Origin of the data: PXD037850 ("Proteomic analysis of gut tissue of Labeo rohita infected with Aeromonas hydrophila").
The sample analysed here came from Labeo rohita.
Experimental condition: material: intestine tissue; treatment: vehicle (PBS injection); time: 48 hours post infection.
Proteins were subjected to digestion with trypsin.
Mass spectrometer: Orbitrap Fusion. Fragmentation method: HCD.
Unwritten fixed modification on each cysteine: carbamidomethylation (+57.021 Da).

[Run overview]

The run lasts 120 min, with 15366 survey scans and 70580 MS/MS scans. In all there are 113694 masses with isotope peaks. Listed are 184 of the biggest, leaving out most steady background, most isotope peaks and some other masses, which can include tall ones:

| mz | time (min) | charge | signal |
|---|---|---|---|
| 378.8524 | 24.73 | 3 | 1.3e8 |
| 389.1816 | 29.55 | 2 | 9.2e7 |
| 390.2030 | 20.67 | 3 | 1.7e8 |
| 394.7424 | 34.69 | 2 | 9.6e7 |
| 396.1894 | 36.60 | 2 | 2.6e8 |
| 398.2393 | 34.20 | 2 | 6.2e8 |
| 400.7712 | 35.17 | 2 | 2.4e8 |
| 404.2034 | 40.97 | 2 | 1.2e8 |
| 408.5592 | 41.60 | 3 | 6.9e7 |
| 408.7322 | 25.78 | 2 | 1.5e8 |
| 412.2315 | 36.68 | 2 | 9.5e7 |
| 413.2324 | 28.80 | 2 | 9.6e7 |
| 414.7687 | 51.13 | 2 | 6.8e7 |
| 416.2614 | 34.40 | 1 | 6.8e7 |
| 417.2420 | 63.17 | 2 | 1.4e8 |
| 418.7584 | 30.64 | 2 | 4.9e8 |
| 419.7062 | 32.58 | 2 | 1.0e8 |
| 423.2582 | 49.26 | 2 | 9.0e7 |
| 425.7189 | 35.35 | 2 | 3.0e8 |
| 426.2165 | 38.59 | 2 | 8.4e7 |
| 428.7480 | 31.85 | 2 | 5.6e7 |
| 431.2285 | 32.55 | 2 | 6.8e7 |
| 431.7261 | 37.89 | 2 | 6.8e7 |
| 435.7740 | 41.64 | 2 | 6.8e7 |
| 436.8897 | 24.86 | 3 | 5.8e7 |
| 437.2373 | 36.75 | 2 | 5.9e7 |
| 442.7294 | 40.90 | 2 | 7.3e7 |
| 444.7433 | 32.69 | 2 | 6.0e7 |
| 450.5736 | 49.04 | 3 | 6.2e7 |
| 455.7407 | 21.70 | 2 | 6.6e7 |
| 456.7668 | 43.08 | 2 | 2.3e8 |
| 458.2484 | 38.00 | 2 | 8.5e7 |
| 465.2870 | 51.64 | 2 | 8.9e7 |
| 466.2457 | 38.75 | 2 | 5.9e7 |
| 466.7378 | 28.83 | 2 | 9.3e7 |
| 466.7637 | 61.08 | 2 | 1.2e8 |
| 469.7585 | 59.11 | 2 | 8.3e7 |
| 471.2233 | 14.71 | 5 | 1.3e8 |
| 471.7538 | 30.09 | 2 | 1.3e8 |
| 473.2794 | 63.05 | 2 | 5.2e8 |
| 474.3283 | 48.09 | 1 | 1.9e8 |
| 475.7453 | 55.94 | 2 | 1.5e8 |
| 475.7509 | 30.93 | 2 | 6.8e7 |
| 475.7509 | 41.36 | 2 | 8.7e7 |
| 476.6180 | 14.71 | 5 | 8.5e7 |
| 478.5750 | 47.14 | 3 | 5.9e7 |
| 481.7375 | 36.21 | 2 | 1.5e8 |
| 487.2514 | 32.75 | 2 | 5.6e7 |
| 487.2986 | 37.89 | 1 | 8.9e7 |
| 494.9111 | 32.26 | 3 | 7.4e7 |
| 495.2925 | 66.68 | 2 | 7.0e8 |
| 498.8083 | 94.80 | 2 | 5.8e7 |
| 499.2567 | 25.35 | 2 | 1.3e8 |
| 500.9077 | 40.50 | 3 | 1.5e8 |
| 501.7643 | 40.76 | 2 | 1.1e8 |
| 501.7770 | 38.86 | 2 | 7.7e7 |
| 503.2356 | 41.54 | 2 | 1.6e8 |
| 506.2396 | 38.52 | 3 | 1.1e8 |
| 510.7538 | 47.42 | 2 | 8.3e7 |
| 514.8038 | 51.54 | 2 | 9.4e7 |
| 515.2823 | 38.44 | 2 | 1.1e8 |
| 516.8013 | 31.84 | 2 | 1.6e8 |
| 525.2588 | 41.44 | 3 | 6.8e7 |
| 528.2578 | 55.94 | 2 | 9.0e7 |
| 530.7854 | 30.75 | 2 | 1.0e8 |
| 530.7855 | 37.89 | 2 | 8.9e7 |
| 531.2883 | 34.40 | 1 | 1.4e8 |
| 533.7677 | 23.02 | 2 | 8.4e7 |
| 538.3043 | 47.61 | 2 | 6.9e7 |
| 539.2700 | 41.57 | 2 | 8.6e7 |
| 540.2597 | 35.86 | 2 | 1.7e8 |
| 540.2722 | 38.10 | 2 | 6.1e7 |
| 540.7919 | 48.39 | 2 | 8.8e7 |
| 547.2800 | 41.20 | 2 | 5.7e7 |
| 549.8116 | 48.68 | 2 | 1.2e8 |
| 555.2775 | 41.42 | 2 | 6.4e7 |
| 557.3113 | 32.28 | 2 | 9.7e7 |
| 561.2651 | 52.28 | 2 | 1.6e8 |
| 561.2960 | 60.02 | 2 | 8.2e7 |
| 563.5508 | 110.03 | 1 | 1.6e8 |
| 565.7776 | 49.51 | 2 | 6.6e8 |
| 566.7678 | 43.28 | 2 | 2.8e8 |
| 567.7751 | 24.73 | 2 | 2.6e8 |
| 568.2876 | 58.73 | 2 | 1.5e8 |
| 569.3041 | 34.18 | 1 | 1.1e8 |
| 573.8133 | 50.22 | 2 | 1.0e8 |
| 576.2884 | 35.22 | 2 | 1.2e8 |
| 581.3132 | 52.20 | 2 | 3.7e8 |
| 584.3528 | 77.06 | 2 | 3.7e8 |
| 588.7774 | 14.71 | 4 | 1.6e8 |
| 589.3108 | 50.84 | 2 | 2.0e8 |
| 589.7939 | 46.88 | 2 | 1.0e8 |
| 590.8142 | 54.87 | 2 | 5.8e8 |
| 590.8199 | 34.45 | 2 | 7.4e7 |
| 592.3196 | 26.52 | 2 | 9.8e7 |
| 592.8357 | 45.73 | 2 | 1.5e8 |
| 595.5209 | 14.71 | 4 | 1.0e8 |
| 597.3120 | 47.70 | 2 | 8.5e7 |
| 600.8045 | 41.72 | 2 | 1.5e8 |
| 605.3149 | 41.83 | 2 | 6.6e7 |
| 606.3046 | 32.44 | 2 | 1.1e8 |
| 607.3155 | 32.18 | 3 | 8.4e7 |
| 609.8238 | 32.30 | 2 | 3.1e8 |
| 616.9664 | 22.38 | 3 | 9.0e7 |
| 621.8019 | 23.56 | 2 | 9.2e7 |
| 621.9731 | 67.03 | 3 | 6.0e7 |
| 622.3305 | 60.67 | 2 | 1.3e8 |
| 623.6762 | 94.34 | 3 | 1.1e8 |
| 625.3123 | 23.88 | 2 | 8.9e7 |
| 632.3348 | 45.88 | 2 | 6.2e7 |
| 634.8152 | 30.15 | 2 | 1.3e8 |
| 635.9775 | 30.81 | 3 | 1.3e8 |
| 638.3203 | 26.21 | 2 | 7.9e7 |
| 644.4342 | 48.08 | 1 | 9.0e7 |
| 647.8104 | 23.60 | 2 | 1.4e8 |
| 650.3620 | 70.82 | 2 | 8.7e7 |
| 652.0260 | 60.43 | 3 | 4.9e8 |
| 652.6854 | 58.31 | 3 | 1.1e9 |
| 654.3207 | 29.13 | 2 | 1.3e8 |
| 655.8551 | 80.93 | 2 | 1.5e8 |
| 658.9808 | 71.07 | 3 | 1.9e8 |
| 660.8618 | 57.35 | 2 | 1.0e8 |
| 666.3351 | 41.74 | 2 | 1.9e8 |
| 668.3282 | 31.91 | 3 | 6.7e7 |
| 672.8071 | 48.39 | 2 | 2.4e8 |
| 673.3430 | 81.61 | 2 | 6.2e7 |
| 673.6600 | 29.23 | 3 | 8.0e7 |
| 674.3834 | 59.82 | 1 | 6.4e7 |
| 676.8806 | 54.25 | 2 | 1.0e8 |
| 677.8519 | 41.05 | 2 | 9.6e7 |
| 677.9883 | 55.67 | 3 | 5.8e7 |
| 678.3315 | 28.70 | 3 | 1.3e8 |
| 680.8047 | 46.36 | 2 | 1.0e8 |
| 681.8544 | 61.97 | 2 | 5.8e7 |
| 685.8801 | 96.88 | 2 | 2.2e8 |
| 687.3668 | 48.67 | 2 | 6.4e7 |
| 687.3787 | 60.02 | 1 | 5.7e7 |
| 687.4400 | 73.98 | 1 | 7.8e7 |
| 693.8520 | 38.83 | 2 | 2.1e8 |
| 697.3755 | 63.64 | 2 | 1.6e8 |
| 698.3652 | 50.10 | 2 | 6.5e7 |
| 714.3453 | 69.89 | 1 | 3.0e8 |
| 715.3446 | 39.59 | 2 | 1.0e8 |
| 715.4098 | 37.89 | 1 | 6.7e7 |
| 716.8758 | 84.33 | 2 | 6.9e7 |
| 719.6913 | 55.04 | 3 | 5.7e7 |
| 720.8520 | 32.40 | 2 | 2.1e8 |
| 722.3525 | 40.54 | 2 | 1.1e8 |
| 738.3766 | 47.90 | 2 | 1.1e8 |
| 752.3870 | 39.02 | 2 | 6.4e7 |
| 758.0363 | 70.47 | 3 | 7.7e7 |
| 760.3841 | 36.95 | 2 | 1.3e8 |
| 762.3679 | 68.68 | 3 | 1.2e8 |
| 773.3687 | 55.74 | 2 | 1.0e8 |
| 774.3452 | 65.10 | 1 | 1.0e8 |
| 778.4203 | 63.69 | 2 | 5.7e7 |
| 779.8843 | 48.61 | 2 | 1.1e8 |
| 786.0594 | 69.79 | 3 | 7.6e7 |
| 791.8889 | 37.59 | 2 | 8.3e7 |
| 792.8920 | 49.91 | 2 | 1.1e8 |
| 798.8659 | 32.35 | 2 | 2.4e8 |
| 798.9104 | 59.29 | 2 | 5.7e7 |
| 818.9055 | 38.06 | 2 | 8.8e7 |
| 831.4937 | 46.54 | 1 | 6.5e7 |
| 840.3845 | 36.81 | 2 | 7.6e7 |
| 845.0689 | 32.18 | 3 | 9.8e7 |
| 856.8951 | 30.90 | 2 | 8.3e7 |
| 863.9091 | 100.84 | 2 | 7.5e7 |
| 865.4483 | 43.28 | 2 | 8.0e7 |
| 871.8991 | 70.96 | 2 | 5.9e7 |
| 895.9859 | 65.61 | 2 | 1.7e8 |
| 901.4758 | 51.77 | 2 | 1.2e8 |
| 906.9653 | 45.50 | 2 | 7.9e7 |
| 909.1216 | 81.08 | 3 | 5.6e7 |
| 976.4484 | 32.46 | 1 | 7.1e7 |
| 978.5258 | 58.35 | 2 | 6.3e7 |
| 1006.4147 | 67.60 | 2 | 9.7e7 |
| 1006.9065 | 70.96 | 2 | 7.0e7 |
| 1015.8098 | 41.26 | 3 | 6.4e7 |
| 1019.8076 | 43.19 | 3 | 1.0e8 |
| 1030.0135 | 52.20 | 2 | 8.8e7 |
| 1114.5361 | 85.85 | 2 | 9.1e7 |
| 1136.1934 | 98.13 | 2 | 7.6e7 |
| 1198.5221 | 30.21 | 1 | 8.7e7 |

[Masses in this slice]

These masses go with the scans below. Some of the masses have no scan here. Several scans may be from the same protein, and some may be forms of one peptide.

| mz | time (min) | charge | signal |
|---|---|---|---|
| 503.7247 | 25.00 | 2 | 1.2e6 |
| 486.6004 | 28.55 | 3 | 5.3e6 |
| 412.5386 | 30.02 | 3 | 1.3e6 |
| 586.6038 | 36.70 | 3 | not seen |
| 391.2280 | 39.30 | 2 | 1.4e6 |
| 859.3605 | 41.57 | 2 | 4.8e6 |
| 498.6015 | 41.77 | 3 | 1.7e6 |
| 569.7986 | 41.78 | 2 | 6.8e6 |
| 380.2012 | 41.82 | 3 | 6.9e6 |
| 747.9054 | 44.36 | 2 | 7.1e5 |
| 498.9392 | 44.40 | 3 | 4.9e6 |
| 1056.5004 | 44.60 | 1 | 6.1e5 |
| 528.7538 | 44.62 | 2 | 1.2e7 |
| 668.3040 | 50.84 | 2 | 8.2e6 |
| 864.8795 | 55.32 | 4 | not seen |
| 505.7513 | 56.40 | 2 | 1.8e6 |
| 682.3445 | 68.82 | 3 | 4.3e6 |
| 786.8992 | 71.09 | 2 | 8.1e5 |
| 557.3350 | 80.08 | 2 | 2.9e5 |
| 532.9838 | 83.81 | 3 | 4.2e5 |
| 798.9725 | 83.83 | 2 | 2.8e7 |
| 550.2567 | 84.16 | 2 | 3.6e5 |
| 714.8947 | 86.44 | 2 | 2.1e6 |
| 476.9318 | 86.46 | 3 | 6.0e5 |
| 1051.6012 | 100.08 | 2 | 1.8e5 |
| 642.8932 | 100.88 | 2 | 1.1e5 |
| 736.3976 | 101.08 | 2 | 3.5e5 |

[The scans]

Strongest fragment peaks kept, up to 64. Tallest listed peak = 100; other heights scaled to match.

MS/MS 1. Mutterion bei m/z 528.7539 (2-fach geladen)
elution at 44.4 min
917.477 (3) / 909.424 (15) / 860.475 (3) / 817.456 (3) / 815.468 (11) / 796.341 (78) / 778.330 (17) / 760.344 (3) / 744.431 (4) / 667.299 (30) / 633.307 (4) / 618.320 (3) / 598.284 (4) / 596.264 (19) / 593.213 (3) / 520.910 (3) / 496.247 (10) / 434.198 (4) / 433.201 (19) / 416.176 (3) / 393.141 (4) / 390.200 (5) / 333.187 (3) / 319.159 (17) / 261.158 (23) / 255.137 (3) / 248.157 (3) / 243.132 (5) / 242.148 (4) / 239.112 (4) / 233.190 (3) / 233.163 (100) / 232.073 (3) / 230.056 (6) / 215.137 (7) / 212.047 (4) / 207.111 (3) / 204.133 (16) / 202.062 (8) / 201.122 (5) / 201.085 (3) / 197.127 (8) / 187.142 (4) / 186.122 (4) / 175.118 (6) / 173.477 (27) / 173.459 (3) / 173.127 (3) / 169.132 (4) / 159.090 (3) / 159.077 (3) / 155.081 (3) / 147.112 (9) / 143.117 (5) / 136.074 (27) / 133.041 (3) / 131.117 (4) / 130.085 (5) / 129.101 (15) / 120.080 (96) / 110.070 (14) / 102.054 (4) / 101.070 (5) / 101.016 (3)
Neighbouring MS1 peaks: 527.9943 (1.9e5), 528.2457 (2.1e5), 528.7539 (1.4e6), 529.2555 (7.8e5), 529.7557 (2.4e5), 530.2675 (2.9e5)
Fragment matches:
m/z 147.112: y1
m/z 204.133: y2
m/z 319.159: y3
m/z 433.201: y4
m/z 596.264: y5
m/z 667.299: y6
m/z 796.341: y7
m/z 909.424: y8
m/z 261.158: b2
m/z 390.200: b3
m/z 129.101: y1-H2O
m/z 130.085: y1-NH3
m/z 186.122: y2-H2O
m/z 416.176: y4-NH3
m/z 778.330: y7-H2O
m/z 233.163: a2
m/z 201.085: internal EA
m/z 215.137: internal LE-CO
m/z 243.132: internal LE
m/z 102.054: immonium E
m/z 120.080: immonium F
m/z 136.074: immonium Y
Best match: FLEAYNDGK
Certainty: 99%
Other candidates: none close

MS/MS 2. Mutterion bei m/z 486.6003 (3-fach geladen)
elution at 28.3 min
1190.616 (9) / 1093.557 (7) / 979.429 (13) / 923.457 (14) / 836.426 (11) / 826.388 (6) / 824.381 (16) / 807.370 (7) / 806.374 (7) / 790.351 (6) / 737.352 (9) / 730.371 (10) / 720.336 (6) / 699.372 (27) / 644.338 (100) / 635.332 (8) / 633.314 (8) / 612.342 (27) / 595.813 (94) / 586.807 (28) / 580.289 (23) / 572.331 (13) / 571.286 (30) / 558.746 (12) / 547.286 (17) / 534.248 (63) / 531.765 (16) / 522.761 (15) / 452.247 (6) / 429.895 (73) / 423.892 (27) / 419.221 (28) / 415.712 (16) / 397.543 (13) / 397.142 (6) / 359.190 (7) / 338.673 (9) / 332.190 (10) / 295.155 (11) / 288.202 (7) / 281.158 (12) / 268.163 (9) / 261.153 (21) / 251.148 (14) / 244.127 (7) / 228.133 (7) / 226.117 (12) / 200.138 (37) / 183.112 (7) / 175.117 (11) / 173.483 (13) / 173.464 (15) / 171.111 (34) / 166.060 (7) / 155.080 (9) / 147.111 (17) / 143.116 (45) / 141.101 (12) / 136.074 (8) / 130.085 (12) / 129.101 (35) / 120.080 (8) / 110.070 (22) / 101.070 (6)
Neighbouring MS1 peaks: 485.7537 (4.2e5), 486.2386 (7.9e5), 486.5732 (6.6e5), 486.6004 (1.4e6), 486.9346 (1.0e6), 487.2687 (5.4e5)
Fragment matches:
m/z 147.111: y1
m/z 359.190: y3
m/z 612.342: y5
m/z 699.372: y6
m/z 836.426: y7
m/z 923.457: y8
m/z 1093.557: y10
m/z 547.286: y10^2
m/z 1190.616: y11
m/z 595.813: y11^2
m/z 397.543: y11^3
m/z 644.338: y12^2
m/z 429.895: y12^3
m/z 171.111: b2
m/z 268.163: b3
m/z 129.101: y1-H2O
m/z 130.085: y1-NH3
m/z 244.127: y2-H2O
m/z 586.807: y11-H2O^2
m/z 635.332: y12-H2O^2
m/z 143.116: a2
m/z 155.080: internal PG
m/z 452.247: internal PPGLS
m/z 110.070: immonium H
Best match: VAPPGLSHSPRPDK
Certainty: 99%
Other candidates: none close

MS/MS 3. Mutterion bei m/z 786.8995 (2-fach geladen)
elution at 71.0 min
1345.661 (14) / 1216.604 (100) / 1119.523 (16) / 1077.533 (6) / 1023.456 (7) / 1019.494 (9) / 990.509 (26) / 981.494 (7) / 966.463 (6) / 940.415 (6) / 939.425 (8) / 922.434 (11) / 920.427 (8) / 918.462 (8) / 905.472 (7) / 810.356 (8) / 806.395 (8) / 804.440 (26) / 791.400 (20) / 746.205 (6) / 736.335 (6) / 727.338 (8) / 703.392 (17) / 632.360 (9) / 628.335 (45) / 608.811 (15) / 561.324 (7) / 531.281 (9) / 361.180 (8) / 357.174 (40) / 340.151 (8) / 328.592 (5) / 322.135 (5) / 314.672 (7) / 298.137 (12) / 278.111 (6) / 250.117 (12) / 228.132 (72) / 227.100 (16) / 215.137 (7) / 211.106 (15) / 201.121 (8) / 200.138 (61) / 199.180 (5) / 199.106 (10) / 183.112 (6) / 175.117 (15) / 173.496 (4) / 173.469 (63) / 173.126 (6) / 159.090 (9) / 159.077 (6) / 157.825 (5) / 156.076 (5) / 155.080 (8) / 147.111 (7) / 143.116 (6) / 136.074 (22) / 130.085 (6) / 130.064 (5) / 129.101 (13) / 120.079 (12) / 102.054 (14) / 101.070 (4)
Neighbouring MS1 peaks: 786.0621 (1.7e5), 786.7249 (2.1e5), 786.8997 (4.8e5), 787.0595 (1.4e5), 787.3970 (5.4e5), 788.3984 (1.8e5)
Fragment matches:
m/z 147.111: y1
m/z 561.324: y5
m/z 632.360: y6
m/z 703.392: y7
m/z 804.440: y8
m/z 990.509: y9
m/z 1216.604: y11
m/z 608.811: y11^2
m/z 1345.661: y12
m/z 228.132: b2
m/z 357.174: b3
m/z 129.101: y1-H2O
m/z 130.085: y1-NH3
m/z 211.106: b2-NH3
m/z 340.151: b3-NH3
m/z 200.138: a2
m/z 199.106: internal EP-CO
m/z 227.100: internal EP
m/z 102.054: immonium E
m/z 159.090: immonium W
Best match: NLEPEWTAAATEIK
Certainty: 99%
Other candidates: none close

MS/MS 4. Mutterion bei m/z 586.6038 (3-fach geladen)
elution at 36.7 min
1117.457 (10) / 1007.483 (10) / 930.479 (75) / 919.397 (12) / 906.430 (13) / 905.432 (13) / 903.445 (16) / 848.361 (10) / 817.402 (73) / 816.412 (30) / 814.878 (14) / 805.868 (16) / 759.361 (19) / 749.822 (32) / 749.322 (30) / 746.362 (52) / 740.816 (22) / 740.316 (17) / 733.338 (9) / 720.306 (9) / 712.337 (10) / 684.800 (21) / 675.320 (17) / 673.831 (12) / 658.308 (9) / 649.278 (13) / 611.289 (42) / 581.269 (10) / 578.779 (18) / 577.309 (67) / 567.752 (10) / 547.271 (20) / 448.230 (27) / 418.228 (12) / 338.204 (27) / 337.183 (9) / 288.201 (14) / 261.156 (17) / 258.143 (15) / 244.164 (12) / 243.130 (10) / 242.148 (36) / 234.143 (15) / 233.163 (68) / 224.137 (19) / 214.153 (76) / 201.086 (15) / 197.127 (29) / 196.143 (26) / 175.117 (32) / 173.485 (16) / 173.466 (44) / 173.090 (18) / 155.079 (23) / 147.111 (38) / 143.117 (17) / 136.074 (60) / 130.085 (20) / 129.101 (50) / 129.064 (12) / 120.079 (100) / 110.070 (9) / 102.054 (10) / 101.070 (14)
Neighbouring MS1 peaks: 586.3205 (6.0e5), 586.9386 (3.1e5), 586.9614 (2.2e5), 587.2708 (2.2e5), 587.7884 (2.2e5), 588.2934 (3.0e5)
Against scan 1, this peptide measures about 701.30 Da heavier. The peaks in common include scan 1's b2 and y1. Shifted by that mass: scan 1's y2 to 905.432 (y8 here).
Fragment matches:
m/z 147.111: y1
m/z 234.143: y2
m/z 720.306: y6
m/z 905.432: y8
m/z 567.752: y10^2
m/z 649.278: y11^2
m/z 684.800: y12^2
m/z 749.322: y13^2
m/z 805.868: y14^2
m/z 261.156: b2
m/z 129.101: y1-H2O
m/z 130.085: y1-NH3
m/z 173.090: y3-H2O^2
m/z 1117.457: y10-NH3
m/z 740.316: y13-H2O^2
m/z 740.816: y13-NH3^2
m/z 233.163: a2
m/z 101.070: immonium Q
m/z 102.054: immonium E
m/z 120.079: immonium F
m/z 136.074: immonium Y
m/z 749.822: y13^2 iso1
m/z 906.430: y8 iso1
Best match: FLEAYNDGKQNDESK
Certainty: 99%
Other candidates: none close
Looks chimeric with: QILAAQEAAEK, 2+, precursor 586.32. Ions: b2 242.148, y4 418.228, y5 547.271, y7 746.362, y8 817.402, y9 930.479

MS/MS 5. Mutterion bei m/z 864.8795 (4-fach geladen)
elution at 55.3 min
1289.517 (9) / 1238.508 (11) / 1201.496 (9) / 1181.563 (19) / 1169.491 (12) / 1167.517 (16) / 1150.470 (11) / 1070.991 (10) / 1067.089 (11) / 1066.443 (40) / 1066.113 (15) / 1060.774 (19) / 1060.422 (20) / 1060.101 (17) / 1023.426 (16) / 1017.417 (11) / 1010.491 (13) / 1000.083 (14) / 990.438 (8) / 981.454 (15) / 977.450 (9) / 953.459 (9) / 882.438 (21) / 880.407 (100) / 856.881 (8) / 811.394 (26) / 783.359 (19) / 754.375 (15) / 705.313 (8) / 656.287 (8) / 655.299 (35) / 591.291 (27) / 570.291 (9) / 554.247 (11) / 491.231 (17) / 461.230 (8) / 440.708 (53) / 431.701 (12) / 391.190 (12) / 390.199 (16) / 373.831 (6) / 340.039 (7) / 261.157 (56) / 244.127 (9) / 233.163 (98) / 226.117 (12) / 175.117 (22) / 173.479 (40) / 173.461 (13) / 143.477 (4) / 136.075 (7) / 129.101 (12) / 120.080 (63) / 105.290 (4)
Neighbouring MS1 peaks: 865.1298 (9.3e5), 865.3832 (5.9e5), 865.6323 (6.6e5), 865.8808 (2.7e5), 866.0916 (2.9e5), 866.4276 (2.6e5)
Fragment matches:
m/z 175.117: y1
m/z 391.190: y3
m/z 554.247: y4
m/z 655.299: y5
m/z 783.359: y6
m/z 880.407: y7
m/z 440.708: y7^2
m/z 981.454: y8
m/z 491.231: y8^2
m/z 1167.517: y10
m/z 1066.113: y27^3
m/z 261.157: b2
m/z 390.199: b3
m/z 1238.508: b21^2
m/z 431.701: y7-H2O^2
m/z 1201.496: y20-NH3^2
m/z 233.163: a2
m/z 226.117: internal PQ
m/z 120.080: immonium F
m/z 136.075: immonium Y
m/z 1066.443: y27^3 iso1
Best match: FLEAYNDGKQNDESKFENCGETPQTYTDR
Certainty: 90%
Other candidates: none close

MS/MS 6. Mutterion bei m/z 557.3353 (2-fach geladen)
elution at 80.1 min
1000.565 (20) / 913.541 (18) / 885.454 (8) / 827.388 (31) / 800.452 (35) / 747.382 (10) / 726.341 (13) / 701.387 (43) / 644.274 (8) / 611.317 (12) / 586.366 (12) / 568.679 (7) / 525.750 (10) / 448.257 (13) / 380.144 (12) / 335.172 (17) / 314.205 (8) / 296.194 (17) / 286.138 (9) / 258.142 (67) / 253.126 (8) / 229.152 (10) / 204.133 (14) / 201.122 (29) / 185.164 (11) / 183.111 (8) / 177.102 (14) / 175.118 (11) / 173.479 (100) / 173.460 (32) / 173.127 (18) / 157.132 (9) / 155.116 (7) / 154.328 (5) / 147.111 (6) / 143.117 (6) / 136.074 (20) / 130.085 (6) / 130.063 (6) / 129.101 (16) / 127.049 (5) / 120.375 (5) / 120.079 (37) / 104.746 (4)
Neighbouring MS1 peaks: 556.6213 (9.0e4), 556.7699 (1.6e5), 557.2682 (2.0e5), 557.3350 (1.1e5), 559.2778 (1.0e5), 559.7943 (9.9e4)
Fragment matches:
m/z 175.118: y1
m/z 586.366: y5
m/z 701.387: y6
m/z 800.452: y7
m/z 913.541: y8
m/z 1000.565: y9
m/z 201.122: b2
m/z 314.205: b3
m/z 183.111: b2-H2O
m/z 296.194: b3-H2O
m/z 173.127: a2
Best match: LSLVDNLLAR
Certainty: 99%
Other candidates: none close

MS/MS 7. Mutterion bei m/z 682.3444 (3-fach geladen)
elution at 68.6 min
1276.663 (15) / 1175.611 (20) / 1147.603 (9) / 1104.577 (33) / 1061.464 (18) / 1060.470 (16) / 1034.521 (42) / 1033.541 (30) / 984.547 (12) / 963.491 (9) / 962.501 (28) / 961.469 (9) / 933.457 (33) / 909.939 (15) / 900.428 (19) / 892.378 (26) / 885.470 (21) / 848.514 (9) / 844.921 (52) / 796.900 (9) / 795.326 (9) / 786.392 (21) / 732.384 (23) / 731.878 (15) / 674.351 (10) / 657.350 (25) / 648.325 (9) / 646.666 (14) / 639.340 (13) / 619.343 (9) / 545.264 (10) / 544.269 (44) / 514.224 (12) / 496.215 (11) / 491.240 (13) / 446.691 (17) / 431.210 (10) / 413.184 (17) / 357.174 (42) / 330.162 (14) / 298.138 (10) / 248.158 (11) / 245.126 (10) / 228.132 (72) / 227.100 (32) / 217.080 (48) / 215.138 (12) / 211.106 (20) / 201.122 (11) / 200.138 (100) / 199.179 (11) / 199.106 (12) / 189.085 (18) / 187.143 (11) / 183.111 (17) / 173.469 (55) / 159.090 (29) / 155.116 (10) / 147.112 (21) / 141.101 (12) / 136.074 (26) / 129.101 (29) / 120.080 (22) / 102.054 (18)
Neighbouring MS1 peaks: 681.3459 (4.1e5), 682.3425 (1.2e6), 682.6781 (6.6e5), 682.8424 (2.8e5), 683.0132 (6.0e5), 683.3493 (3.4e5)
Relative to scan 3, the neutral mass is about 472.23 Da heavier. The peaks in common include that scan's b2, b3 and y1. Shifted by that mass, divided by the ion's charge: scan 3's y5 to 1033.541 (y9 here), y6 to 1104.577 (y10 here), y7 to 1175.611 (y11 here), y8 to 1276.663 (y12 here), y11^2 to 844.921 (y15^2 here).
Fragment matches:
m/z 147.112: y1
m/z 248.158: y2
m/z 491.240: y4
m/z 619.343: y5
m/z 962.501: y8
m/z 1033.541: y9
m/z 1104.577: y10
m/z 1175.611: y11
m/z 1276.663: y12
m/z 731.878: y13^2
m/z 844.921: y15^2
m/z 228.132: b2
m/z 357.174: b3
m/z 129.101: y1-H2O
m/z 900.428: y16-H2O^2
m/z 211.106: b2-NH3
m/z 200.138: a2
m/z 514.224: internal PEWT
m/z 102.054: immonium E
m/z 159.090: immonium W
m/z 732.384: y13^2 iso1
Best match: NLEPEWTAAATEIKDQTK
Certainty: 99%
Other candidates: none close

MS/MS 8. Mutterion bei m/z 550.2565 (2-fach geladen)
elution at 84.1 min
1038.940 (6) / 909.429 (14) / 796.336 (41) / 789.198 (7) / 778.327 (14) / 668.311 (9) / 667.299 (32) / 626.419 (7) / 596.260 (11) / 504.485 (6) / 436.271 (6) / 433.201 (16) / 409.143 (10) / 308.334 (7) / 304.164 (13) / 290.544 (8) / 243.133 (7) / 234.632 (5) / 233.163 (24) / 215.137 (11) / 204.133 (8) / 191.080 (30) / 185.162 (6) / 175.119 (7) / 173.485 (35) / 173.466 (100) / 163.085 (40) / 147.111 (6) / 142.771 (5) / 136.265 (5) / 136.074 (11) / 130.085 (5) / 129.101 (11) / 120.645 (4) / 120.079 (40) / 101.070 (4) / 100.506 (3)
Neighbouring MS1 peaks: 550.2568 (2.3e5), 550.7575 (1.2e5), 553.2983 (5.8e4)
Against scan 1, the neutral mass is about 43.01 Da heavier. Shared peaks include that scan's y1, y2, y5, y7 and y8. Shifted by that mass: scan 1's b2 to 304.164, b3 to 433.201.
Fragment matches:
m/z 147.111: y1
m/z 204.133: y2
m/z 596.260: y5
m/z 796.336: y7
m/z 909.429: y8
m/z 191.080: b1
m/z 304.164: b2
m/z 433.201: b3
m/z 667.299: b5
m/z 129.101: y1-H2O
m/z 130.085: y1-NH3
m/z 778.327: y7-H2O
m/z 163.085: a1
m/z 215.137: internal LE-CO
m/z 243.133: internal LE
m/z 120.079: immonium F
m/z 136.074: immonium Y
Best match: (carb)-FLEAYNDGK
Certainty: 85%
Other candidates: none close

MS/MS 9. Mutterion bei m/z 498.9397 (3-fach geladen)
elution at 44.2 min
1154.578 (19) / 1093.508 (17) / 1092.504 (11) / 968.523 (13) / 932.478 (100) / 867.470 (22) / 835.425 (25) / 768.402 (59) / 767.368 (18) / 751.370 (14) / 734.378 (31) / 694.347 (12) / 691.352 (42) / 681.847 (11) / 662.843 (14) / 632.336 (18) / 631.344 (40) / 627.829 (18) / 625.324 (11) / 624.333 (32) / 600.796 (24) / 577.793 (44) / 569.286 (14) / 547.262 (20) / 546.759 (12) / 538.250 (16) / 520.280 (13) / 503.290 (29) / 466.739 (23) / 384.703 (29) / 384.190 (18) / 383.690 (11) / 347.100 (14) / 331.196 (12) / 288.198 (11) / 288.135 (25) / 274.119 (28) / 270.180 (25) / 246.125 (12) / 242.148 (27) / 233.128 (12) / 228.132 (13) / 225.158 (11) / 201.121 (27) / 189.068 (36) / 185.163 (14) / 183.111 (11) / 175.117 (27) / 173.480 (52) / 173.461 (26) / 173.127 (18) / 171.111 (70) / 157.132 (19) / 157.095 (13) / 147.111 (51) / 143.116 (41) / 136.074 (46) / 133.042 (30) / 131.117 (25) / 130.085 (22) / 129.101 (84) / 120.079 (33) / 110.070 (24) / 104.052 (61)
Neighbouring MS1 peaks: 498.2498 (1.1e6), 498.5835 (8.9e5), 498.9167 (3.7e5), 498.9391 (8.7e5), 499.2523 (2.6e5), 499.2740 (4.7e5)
Fragment matches:
m/z 175.117: y1
m/z 503.290: y5
m/z 631.344: y6
m/z 768.402: y7
m/z 384.703: y7^2
m/z 867.470: y8
m/z 968.523: y9
m/z 520.280: y10^2
m/z 1154.578: y11
m/z 577.793: y11^2
m/z 662.843: y13^2
m/z 691.352: y14^2
m/z 171.111: b2
m/z 242.148: b3
m/z 751.370: y7-NH3
m/z 569.286: y11-NH3^2
m/z 143.116: a2
m/z 228.132: internal GAV
m/z 110.070: immonium H
Best match: LGAVDATVHQGLASR
Certainty: 99%
Other candidates: none close

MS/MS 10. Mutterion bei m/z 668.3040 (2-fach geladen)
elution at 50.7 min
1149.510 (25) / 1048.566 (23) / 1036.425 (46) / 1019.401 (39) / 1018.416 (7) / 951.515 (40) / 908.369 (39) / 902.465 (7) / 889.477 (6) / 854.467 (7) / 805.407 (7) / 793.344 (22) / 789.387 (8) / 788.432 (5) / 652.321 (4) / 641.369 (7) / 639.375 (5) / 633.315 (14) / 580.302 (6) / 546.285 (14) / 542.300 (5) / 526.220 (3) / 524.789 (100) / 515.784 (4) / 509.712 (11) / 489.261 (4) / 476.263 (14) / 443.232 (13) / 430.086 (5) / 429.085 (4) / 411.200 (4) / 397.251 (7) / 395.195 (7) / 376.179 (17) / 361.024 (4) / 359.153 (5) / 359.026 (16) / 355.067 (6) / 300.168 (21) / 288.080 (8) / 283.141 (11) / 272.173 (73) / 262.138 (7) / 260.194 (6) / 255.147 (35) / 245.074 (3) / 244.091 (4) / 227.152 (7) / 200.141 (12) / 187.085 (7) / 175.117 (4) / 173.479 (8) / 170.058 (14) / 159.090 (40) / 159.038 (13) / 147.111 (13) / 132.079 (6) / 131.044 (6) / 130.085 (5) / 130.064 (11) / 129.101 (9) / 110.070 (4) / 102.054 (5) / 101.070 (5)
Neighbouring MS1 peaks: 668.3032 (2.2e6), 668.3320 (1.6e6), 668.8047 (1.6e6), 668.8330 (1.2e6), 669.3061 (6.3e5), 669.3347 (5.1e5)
Fragment matches:
m/z 147.111: y1
m/z 262.138: y2
m/z 376.179: y3
m/z 489.261: y4
m/z 546.285: y5
m/z 633.315: y6
m/z 793.344: y7
m/z 908.369: y8
m/z 1036.425: y9
m/z 1149.510: y10
m/z 300.168: b2
m/z 129.101: y1-H2O
m/z 130.085: y1-NH3
m/z 359.153: y3-NH3
m/z 1018.416: y9-H2O
m/z 1019.401: y9-NH3
m/z 509.712: y9-H2O^2
m/z 411.200: b3-NH3
m/z 526.220: b4-NH3
m/z 272.173: a2
m/z 244.091: internal QD
m/z 101.070: immonium Q
m/z 159.090: immonium W
Best match: WLQDCSGLNDK
Certainty: 99%
Other candidates: none close

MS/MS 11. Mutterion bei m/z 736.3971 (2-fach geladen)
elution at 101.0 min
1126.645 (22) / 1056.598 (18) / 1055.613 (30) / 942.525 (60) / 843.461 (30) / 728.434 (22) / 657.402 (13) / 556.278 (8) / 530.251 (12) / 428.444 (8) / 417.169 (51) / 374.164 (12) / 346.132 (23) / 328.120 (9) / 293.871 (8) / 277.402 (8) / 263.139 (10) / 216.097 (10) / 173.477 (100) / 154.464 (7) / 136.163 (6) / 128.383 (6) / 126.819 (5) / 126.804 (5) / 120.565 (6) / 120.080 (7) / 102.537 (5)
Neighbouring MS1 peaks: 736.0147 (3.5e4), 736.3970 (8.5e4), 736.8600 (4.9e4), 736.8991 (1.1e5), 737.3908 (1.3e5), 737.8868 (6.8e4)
Fragment matches:
m/z 657.402: y6
m/z 728.434: y7
m/z 843.461: y8
m/z 942.525: y9
m/z 1055.613: y10
m/z 1126.645: y11
m/z 346.132: b3
m/z 417.169: b4
m/z 530.251: b5
m/z 328.120: b3-H2O
m/z 216.097: internal SQ
Best match: (carb)-SSQAIVDAALNALR
Certainty: 40%
Other candidates: none close

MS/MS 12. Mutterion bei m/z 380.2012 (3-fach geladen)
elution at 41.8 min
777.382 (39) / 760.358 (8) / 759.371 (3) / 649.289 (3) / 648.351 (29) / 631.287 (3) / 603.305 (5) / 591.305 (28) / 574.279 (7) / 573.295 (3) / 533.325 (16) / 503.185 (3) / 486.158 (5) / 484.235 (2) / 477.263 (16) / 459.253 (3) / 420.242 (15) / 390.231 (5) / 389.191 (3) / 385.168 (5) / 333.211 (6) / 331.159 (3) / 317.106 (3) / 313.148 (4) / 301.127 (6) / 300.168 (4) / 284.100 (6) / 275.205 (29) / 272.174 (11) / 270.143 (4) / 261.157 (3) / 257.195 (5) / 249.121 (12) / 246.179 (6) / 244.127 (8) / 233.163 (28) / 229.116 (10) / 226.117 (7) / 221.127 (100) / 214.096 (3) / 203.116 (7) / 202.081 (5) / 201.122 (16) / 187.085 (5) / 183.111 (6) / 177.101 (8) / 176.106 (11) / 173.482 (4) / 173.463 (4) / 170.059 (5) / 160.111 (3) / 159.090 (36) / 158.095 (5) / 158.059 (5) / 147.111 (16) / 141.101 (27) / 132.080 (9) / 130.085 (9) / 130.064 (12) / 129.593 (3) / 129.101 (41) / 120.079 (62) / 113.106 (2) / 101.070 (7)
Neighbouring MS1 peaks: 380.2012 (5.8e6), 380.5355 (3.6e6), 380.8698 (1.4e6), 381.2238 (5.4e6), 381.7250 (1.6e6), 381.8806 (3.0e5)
Fragment matches:
m/z 147.111: y1
m/z 275.205: y2
m/z 390.231: y3
m/z 477.263: y4
m/z 591.305: y5
m/z 777.382: y6
m/z 389.191: y6^2
m/z 249.121: b2
m/z 129.101: y1-H2O
m/z 130.085: y1-NH3
m/z 257.195: y2-H2O
m/z 129.593: y2-NH3^2
m/z 459.253: y4-H2O
m/z 573.295: y5-H2O
m/z 574.279: y5-NH3
m/z 759.371: y6-H2O
m/z 760.358: y6-NH3
m/z 221.127: a2
m/z 202.081: internal NS
m/z 233.163: internal FI-CO
m/z 244.127: internal DK
m/z 261.157: internal FI
m/z 272.174: internal IW-CO
m/z 300.168: internal IW
m/z 301.127: internal WN
m/z 313.148: internal SDK-H2O
m/z 317.106: internal NSD
m/z 331.159: internal SDK
m/z 503.185: internal WNSD
m/z 120.079: immonium F
m/z 159.090: immonium W
Best match: TFIWNSDKK
Certainty: 99%
Other candidates: none close

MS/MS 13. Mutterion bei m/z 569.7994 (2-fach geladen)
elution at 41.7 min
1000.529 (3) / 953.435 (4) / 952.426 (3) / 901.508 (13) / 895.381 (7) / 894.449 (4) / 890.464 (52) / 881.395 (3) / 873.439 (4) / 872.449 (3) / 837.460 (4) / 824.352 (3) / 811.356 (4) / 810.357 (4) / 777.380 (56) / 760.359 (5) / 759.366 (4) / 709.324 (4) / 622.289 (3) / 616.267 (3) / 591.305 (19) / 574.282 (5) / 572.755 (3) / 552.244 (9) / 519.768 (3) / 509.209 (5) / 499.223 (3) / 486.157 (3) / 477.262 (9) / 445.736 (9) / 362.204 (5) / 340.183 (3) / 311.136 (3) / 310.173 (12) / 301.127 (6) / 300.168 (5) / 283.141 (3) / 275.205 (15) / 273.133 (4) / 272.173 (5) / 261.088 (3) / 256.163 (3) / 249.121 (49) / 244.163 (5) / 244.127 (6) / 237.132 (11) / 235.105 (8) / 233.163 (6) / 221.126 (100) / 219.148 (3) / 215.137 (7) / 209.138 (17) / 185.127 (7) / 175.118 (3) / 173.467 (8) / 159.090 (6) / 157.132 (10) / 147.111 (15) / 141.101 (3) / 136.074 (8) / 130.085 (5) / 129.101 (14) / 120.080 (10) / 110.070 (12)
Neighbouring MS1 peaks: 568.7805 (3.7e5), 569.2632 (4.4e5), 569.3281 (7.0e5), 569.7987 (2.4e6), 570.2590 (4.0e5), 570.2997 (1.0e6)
The same neutral mass as scan 12, in a different charge state and at about the same time. The peaks in common include scan 12's b2, y1, y2, y4, y5 and y6.
Fragment matches:
m/z 147.111: y1
m/z 275.205: y2
m/z 477.262: y4
m/z 591.305: y5
m/z 777.380: y6
m/z 890.464: y7
m/z 445.736: y7^2
m/z 249.121: b2
m/z 362.204: b3
m/z 129.101: y1-H2O
m/z 130.085: y1-NH3
m/z 574.282: y5-NH3
m/z 759.366: y6-H2O
m/z 760.359: y6-NH3
m/z 872.449: y7-H2O
m/z 873.439: y7-NH3
m/z 221.126: a2
m/z 244.127: internal DK
m/z 272.173: internal IW-CO
m/z 273.133: internal WN-CO
m/z 300.168: internal IW
m/z 301.127: internal WN
m/z 120.080: immonium F
m/z 159.090: immonium W
Best match: TFIWNSDKK
Certainty: 99%
Other candidates: none close

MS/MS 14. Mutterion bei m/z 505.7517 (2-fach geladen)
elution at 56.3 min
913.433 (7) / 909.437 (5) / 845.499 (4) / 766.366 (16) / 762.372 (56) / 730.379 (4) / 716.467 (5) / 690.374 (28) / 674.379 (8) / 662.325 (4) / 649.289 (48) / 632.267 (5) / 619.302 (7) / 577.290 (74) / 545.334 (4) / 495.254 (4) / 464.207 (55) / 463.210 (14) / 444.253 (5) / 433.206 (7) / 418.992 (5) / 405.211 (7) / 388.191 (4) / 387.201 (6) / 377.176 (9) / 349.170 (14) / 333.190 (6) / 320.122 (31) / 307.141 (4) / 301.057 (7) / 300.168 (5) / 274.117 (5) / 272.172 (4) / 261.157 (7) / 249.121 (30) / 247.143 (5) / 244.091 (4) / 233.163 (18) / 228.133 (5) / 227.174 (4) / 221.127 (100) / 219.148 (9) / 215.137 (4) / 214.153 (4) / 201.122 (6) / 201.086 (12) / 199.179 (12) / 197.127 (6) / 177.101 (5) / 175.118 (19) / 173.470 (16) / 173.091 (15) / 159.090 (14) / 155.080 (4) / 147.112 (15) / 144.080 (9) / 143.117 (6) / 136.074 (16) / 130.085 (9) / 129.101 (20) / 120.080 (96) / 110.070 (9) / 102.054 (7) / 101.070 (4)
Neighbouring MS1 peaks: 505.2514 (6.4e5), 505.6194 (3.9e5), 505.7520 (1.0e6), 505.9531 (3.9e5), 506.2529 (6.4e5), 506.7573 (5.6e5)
Relative to scan 12, this peptide measures about 128.09 Da lighter. The peaks in common include that scan's b2 and y1. Shifted by that mass: scan 12's y4 to 349.170 (y3 here), y5 to 463.210 (y4 here), y6 to 649.289 (y5 here).
Fragment matches:
m/z 147.112: y1
m/z 349.170: y3
m/z 463.210: y4
m/z 649.289: y5
m/z 762.372: y6
m/z 909.437: y7
m/z 249.121: b2
m/z 662.325: b5
m/z 129.101: y1-H2O
m/z 130.085: y1-NH3
m/z 632.267: y5-NH3
m/z 221.127: a2
m/z 233.163: internal FI-CO
m/z 261.157: internal FI
m/z 272.172: internal IW-CO
m/z 300.168: internal IW
m/z 120.080: immonium F
m/z 159.090: immonium W
Best match: TFIWNSDK
Certainty: 99%
Other candidates: none close
Looks chimeric with: GDFLLSSDR, 2+, precursor 505.25. Ions: y1 175.118, b3 320.122, y3 377.176, b4 433.206, y4 464.207, y5 577.290, y6 690.374

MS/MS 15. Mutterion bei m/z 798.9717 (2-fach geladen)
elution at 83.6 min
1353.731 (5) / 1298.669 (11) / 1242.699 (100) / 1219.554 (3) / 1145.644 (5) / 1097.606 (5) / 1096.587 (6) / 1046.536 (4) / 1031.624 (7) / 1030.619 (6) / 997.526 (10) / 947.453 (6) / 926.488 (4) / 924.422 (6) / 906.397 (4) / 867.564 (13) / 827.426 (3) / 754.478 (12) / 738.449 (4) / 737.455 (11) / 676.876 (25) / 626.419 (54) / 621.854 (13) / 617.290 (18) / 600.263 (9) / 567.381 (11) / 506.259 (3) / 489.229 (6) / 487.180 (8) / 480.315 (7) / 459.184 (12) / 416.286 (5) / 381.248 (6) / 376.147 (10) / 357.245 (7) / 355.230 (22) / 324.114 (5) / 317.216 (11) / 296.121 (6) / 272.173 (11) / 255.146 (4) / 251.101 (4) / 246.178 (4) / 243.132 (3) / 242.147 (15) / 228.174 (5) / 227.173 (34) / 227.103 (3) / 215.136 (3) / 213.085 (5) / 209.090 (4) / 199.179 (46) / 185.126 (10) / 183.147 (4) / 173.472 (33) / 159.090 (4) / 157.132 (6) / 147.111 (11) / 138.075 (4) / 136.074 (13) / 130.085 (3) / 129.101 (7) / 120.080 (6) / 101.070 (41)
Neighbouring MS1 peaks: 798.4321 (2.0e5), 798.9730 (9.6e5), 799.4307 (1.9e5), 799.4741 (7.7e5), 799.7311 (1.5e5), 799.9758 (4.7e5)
Fragment matches:
m/z 147.111: y1
m/z 246.178: y2
m/z 317.216: y3
m/z 416.286: y4
m/z 626.419: y6
m/z 754.478: y7
m/z 867.564: y8
m/z 1030.619: y9
m/z 1145.644: y10
m/z 1242.699: y11
m/z 621.854: y11^2
m/z 227.173: b2
m/z 355.230: b3
m/z 129.101: y1-H2O
m/z 130.085: y1-NH3
m/z 737.455: y7-NH3
m/z 1353.731: y12-NH3
m/z 676.876: y12-H2O^2
m/z 199.179: a2
m/z 213.085: internal PD
m/z 242.147: internal LQ
m/z 376.147: internal PDY
m/z 381.248: internal PLVA
m/z 480.315: internal PLVAV
m/z 489.229: internal PDYL
m/z 617.290: internal PDYLQ
m/z 101.070: immonium Q
m/z 136.074: immonium Y
m/z 1031.624: y9 iso1
Best match: LLQPDYLQPLVAVK
Certainty: 99%
Other candidates: none close

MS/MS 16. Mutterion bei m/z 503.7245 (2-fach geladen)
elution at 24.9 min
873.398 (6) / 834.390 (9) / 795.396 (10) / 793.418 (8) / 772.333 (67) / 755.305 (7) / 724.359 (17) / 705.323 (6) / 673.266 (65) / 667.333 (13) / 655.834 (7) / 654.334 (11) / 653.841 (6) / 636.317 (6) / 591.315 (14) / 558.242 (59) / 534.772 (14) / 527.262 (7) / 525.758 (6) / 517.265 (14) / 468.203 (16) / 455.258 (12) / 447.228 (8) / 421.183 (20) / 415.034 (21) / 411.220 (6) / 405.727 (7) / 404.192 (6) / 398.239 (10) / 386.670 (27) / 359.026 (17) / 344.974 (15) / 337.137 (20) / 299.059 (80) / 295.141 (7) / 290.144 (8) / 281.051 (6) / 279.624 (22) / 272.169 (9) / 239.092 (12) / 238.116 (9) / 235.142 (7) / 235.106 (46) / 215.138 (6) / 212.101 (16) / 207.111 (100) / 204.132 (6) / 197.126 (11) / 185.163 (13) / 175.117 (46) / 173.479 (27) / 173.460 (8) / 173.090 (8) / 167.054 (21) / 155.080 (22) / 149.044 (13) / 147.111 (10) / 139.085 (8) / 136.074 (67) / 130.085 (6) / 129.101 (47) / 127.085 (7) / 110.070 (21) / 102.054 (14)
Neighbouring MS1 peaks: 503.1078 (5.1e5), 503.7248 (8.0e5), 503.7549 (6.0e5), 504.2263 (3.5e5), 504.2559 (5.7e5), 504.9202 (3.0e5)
Fragment matches:
m/z 175.117: y1
m/z 290.144: y2
m/z 421.183: y3
m/z 558.242: y4
m/z 279.624: y4^2
m/z 673.266: y5
m/z 337.137: y5^2
m/z 772.333: y6
m/z 386.670: y6^2
m/z 468.203: y7^2
m/z 235.106: b2
m/z 755.305: y6-NH3
m/z 207.111: a2
m/z 110.070: immonium H
m/z 136.074: immonium Y
Best match: AYVDHMDR
Certainty: 99%
Other candidates: none close

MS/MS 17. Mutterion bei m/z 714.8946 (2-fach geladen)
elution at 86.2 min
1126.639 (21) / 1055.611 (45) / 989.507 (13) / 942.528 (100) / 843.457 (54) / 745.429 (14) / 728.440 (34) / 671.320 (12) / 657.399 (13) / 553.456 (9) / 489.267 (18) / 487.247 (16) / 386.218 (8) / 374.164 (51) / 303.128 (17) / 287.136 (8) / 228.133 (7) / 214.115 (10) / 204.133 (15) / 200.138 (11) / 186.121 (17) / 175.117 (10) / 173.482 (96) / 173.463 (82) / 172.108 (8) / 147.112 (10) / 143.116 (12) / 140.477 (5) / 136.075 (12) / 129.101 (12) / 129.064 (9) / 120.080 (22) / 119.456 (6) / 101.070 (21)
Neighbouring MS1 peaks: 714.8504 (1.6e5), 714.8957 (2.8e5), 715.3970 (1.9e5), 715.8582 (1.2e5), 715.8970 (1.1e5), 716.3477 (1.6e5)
Fragment matches:
m/z 175.117: y1
m/z 657.399: y6
m/z 728.440: y7
m/z 843.457: y8
m/z 942.528: y9
m/z 1055.611: y10
m/z 1126.639: y11
m/z 303.128: b3
m/z 374.164: b4
m/z 487.247: b5
m/z 200.138: internal LN-CO
m/z 228.133: internal LN
m/z 101.070: immonium Q
Best match: SSQAIVDAALNALR
Certainty: 99%
Other candidates: none close

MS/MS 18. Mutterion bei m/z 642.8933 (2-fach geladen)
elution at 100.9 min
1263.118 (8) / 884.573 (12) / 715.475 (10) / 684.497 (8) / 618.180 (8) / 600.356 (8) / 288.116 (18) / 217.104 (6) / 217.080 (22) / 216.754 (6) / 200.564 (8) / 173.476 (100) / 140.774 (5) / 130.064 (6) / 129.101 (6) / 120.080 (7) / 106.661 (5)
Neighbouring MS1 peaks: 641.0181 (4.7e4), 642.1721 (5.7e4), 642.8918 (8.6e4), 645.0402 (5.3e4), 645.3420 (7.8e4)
Fragment matches:
m/z 884.573: y8
m/z 217.080: b2
m/z 288.116: b3
m/z 129.101: y1-H2O
Best match: TDALAVVELLLK
Certainty: 90%
Other candidates: none close

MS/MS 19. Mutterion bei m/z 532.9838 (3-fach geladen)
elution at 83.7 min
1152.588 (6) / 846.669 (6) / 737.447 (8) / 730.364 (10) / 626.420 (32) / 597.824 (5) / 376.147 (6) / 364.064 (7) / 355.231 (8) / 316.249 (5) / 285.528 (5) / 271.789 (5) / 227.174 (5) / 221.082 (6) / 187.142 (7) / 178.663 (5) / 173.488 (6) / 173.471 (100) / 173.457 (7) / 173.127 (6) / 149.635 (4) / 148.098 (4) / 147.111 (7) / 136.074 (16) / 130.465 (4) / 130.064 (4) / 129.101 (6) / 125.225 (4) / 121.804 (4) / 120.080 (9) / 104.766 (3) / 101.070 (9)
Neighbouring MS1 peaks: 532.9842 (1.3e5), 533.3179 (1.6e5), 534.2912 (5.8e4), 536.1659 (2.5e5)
Same neutral mass as scan 15, in a different charge state and at about the same time. Shared peaks include scan 15's b2, b3, y1 and y6.
Fragment matches:
m/z 147.111: y1
m/z 626.420: y6
m/z 227.174: b2
m/z 355.231: b3
m/z 730.364: b6
m/z 129.101: y1-H2O
m/z 737.447: y7-NH3
m/z 376.147: internal PDY
m/z 101.070: immonium Q
m/z 136.074: immonium Y
Best match: LLQPDYLQPLVAVK
Certainty: 90%
Other candidates: none close

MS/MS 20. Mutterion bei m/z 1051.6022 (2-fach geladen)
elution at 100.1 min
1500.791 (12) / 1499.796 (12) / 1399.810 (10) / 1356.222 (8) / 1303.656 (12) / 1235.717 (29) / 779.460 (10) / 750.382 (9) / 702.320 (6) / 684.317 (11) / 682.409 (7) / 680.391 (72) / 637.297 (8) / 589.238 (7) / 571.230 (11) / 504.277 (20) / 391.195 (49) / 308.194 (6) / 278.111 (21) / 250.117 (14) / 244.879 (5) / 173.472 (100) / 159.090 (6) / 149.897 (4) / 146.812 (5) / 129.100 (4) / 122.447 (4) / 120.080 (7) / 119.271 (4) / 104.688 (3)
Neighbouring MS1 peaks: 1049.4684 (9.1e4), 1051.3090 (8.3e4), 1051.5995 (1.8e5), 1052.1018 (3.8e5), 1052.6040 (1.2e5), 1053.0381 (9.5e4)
Fragment matches:
m/z 680.391: y6
m/z 779.460: y7
m/z 278.111: b2
m/z 391.195: b3
m/z 504.277: b4
m/z 129.100: y1-H2O
m/z 250.117: a2
m/z 308.194: internal PPL
m/z 120.080: immonium F
Best match: NYLLVTYPFLVVPPLPEK
Certainty: 90%
Other candidates: none close

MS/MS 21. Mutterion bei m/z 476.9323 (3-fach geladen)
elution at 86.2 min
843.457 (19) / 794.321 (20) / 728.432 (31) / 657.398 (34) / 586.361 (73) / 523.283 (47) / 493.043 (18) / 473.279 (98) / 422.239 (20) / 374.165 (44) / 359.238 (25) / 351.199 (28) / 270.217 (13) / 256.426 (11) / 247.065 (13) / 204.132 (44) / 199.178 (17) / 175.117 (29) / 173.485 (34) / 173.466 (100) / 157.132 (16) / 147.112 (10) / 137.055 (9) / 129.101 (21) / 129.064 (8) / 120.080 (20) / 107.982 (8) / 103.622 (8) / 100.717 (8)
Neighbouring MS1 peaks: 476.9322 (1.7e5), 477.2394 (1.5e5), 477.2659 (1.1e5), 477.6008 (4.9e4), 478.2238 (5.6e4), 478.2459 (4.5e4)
Same neutral mass as scan 17, in a different charge state and at about the same time. Recurring here: scan 17's b4, y1, y6, y7 and y8.
Fragment matches:
m/z 175.117: y1
m/z 359.238: y3
m/z 473.279: y4
m/z 586.361: y5
m/z 657.398: y6
m/z 728.432: y7
m/z 843.457: y8
m/z 422.239: y8^2
m/z 374.165: b4
Best match: SSQAIVDAALNALR
Certainty: 99%
Other candidates: none close

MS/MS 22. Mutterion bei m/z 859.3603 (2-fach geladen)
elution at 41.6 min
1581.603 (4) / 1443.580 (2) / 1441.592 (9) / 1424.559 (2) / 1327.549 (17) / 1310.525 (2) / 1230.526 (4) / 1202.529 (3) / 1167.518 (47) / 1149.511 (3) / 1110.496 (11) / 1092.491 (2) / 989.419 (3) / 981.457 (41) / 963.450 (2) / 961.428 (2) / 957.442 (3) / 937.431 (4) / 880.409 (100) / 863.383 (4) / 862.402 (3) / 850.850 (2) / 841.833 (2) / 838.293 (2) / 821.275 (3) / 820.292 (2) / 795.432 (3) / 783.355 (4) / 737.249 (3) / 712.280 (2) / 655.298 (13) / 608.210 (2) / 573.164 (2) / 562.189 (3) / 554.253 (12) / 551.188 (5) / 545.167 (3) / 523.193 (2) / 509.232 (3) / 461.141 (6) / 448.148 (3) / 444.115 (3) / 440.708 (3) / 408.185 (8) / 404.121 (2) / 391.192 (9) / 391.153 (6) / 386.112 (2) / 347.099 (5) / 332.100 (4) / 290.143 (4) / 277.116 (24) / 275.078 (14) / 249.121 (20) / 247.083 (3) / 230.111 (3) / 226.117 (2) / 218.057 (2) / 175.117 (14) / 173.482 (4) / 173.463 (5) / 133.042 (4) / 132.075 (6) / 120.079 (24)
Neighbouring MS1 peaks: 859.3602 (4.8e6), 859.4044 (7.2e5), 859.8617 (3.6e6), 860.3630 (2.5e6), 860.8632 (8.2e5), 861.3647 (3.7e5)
Relative to scan 5, this peptide measures about 1738.78 Da lighter. The peaks in common include scan 5's y3, y4, y5, y6, y7, y7^2, y8 and y10.
Fragment matches:
m/z 175.117: y1
m/z 290.143: y2
m/z 391.192: y3
m/z 554.253: y4
m/z 655.298: y5
m/z 783.355: y6
m/z 880.409: y7
m/z 440.708: y7^2
m/z 981.457: y8
m/z 1110.496: y9
m/z 1167.518: y10
m/z 1327.549: y11
m/z 1441.592: y12
m/z 277.116: b2
m/z 551.188: b4
m/z 608.210: b5
m/z 737.249: b6
m/z 838.293: b7
m/z 862.402: y7-H2O
m/z 863.383: y7-NH3
m/z 963.450: y8-H2O
m/z 1092.491: y9-H2O
m/z 1149.511: y10-H2O
m/z 1310.525: y11-NH3
m/z 1424.559: y12-NH3
m/z 820.292: b7-H2O
m/z 821.275: b7-NH3
m/z 249.121: a2
m/z 523.193: a4
m/z 218.057: internal CG
m/z 226.117: internal PQ
m/z 230.111: internal QT
m/z 247.083: internal NC-CO
m/z 275.078: internal NC
m/z 332.100: internal NCG
m/z 347.099: internal CGE
m/z 386.112: internal ENC-H2O
m/z 404.121: internal ENC
m/z 448.148: internal CGET
m/z 461.141: internal ENCG
m/z 120.079: immonium F
m/z 133.042: immonium C(cam)
Best match: FENCGETPQTYTDR
Certainty: 99%
Other candidates: none close

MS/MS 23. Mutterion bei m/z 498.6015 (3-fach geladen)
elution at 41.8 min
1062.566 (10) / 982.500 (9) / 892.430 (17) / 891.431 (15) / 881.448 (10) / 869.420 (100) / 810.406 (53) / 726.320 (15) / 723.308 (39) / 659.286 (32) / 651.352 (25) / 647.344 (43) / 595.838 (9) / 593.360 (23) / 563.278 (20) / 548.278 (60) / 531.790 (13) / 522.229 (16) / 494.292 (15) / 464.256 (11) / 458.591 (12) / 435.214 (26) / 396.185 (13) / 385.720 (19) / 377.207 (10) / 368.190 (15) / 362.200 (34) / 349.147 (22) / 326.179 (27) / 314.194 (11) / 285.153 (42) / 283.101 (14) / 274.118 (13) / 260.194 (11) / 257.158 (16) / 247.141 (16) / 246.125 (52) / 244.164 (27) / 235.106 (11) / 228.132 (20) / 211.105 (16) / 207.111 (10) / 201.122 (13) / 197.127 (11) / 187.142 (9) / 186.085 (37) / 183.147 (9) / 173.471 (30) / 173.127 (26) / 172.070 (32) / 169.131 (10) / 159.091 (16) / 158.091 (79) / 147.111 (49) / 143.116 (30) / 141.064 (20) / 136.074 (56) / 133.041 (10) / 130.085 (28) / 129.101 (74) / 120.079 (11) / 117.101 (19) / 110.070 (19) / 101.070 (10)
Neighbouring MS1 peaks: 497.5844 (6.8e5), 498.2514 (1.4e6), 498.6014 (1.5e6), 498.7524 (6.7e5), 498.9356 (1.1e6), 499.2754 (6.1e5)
Fragment matches:
m/z 147.111: y1
m/z 362.200: y3
m/z 522.229: y4
m/z 659.286: y5
m/z 869.420: y7
m/z 435.214: y7^2
m/z 982.500: y8
m/z 228.132: b2
m/z 285.153: b3
m/z 129.101: y1-H2O
m/z 130.085: y1-NH3
m/z 211.105: b2-NH3
m/z 257.158: a3
m/z 101.070: immonium Q
m/z 110.070: immonium H
m/z 133.041: immonium C(cam)
Best match: VQGNLIPIHCTNK
Certainty: 99%
Other candidates: none close

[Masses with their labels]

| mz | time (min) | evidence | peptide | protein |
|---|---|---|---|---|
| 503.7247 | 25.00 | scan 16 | AYVDHMDR | Sodium/potassium-transporting ATPase subunit beta (A0ABQ8ML33) |
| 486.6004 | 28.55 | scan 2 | VAPPGLSHSPRPDK | Sodium/potassium-transporting ATPase subunit beta (A0ABQ8ML33) |
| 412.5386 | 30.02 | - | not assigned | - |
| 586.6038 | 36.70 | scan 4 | FLEAYNDGKQNDESK | Sodium/potassium-transporting ATPase subunit beta (A0ABQ8ML33) |
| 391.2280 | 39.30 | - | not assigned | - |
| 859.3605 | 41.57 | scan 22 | FENCGETPQTYTDR | Sodium/potassium-transporting ATPase subunit beta (A0ABQ8ML33) |
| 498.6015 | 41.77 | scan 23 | VQGNLIPIHCTNK | Sodium/potassium-transporting ATPase subunit beta (A0ABQ8ML33) |
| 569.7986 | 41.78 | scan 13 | TFIWNSDKK | Sodium/potassium-transporting ATPase subunit beta (A0ABQ8ML33) |
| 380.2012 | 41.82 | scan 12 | TFIWNSDKK | Sodium/potassium-transporting ATPase subunit beta (A0ABQ8ML33) |
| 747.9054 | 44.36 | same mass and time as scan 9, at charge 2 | LGAVDATVHQGLASR | Protein disulfide-isomerase A6 (A0ABQ8LN01) |
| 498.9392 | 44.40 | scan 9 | LGAVDATVHQGLASR | Protein disulfide-isomerase A6 (A0ABQ8LN01) |
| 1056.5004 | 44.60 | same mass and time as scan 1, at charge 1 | FLEAYNDGK | Sodium/potassium-transporting ATPase subunit beta (A0ABQ8ML33) |
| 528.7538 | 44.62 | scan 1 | FLEAYNDGK | Sodium/potassium-transporting ATPase subunit beta (A0ABQ8ML33) |
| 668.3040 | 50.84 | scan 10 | WLQDCSGLNDK | Sodium/potassium-transporting ATPase subunit beta (A0ABQ8ML33) |
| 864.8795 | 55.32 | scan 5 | FLEAYNDGKQNDESKFENCGETPQTYTDR | Sodium/potassium-transporting ATPase subunit beta (A0ABQ8ML33) |
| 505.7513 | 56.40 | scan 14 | TFIWNSDK | Sodium/potassium-transporting ATPase subunit beta (A0ABQ8ML33) |
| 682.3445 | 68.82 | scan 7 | NLEPEWTAAATEIKDQTK | Protein disulfide-isomerase A6 (A0ABQ8LN01) |
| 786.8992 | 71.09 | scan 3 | NLEPEWTAAATEIK | Protein disulfide-isomerase A6 (A0ABQ8LN01) |
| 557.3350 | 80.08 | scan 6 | LSLVDNLLAR | Proteasome-associated ECM29-like protein (A0A498N963) |
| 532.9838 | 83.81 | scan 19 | LLQPDYLQPLVAVK | Sodium/potassium-transporting ATPase subunit beta (A0ABQ8ML33) |
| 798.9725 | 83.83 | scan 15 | LLQPDYLQPLVAVK | Sodium/potassium-transporting ATPase subunit beta (A0ABQ8ML33) |
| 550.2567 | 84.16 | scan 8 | (carb)-FLEAYNDGK | Sodium/potassium-transporting ATPase subunit beta (A0ABQ8ML33) |
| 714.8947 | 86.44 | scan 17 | SSQAIVDAALNALR | Protein disulfide-isomerase A6 (A0ABQ8LN01) |
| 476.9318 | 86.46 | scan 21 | SSQAIVDAALNALR | Protein disulfide-isomerase A6 (A0ABQ8LN01) |
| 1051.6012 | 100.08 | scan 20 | NYLLVTYPFLVVPPLPEK | Sorting nexin-4 (A0A498NHT1) |
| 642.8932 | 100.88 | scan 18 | TDALAVVELLLK | Proteasome-associated ECM29-like protein (A0A498N963) |
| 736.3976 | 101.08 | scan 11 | (carb)-SSQAIVDAALNALR (only a guess) | Protein disulfide-isomerase A6 (A0ABQ8LN01), if the peptide is right |

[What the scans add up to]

- Scans 1, 2, 4, 5, 8, 10, 12, 13, 14, 15, 16, 19, 22 and 23: 11 peptides of Sodium/potassium-transporting ATPase subunit beta (H4Q32_012121, A0ABQ8ML33). These scans cover residues 13-21, 71-84, 99-135, 154-164, 204-216 and 224-237 of its 277 residues.
- Scans 3, 7, 9, 17 and 21: 4 peptides of Protein disulfide-isomerase A6 (H4Q32_014868, A0ABQ8LN01). These scans cover residues 117-130, 195-212 and 217-231 of its 387 residues. Scan 11 may belong here too.
- Scans 6 and 18: 2 peptides of Proteasome-associated ECM29-like protein (ROHU_021440, A0A498N963). These scans cover residues 820-829 and 1703-1714 of its 1763 residues.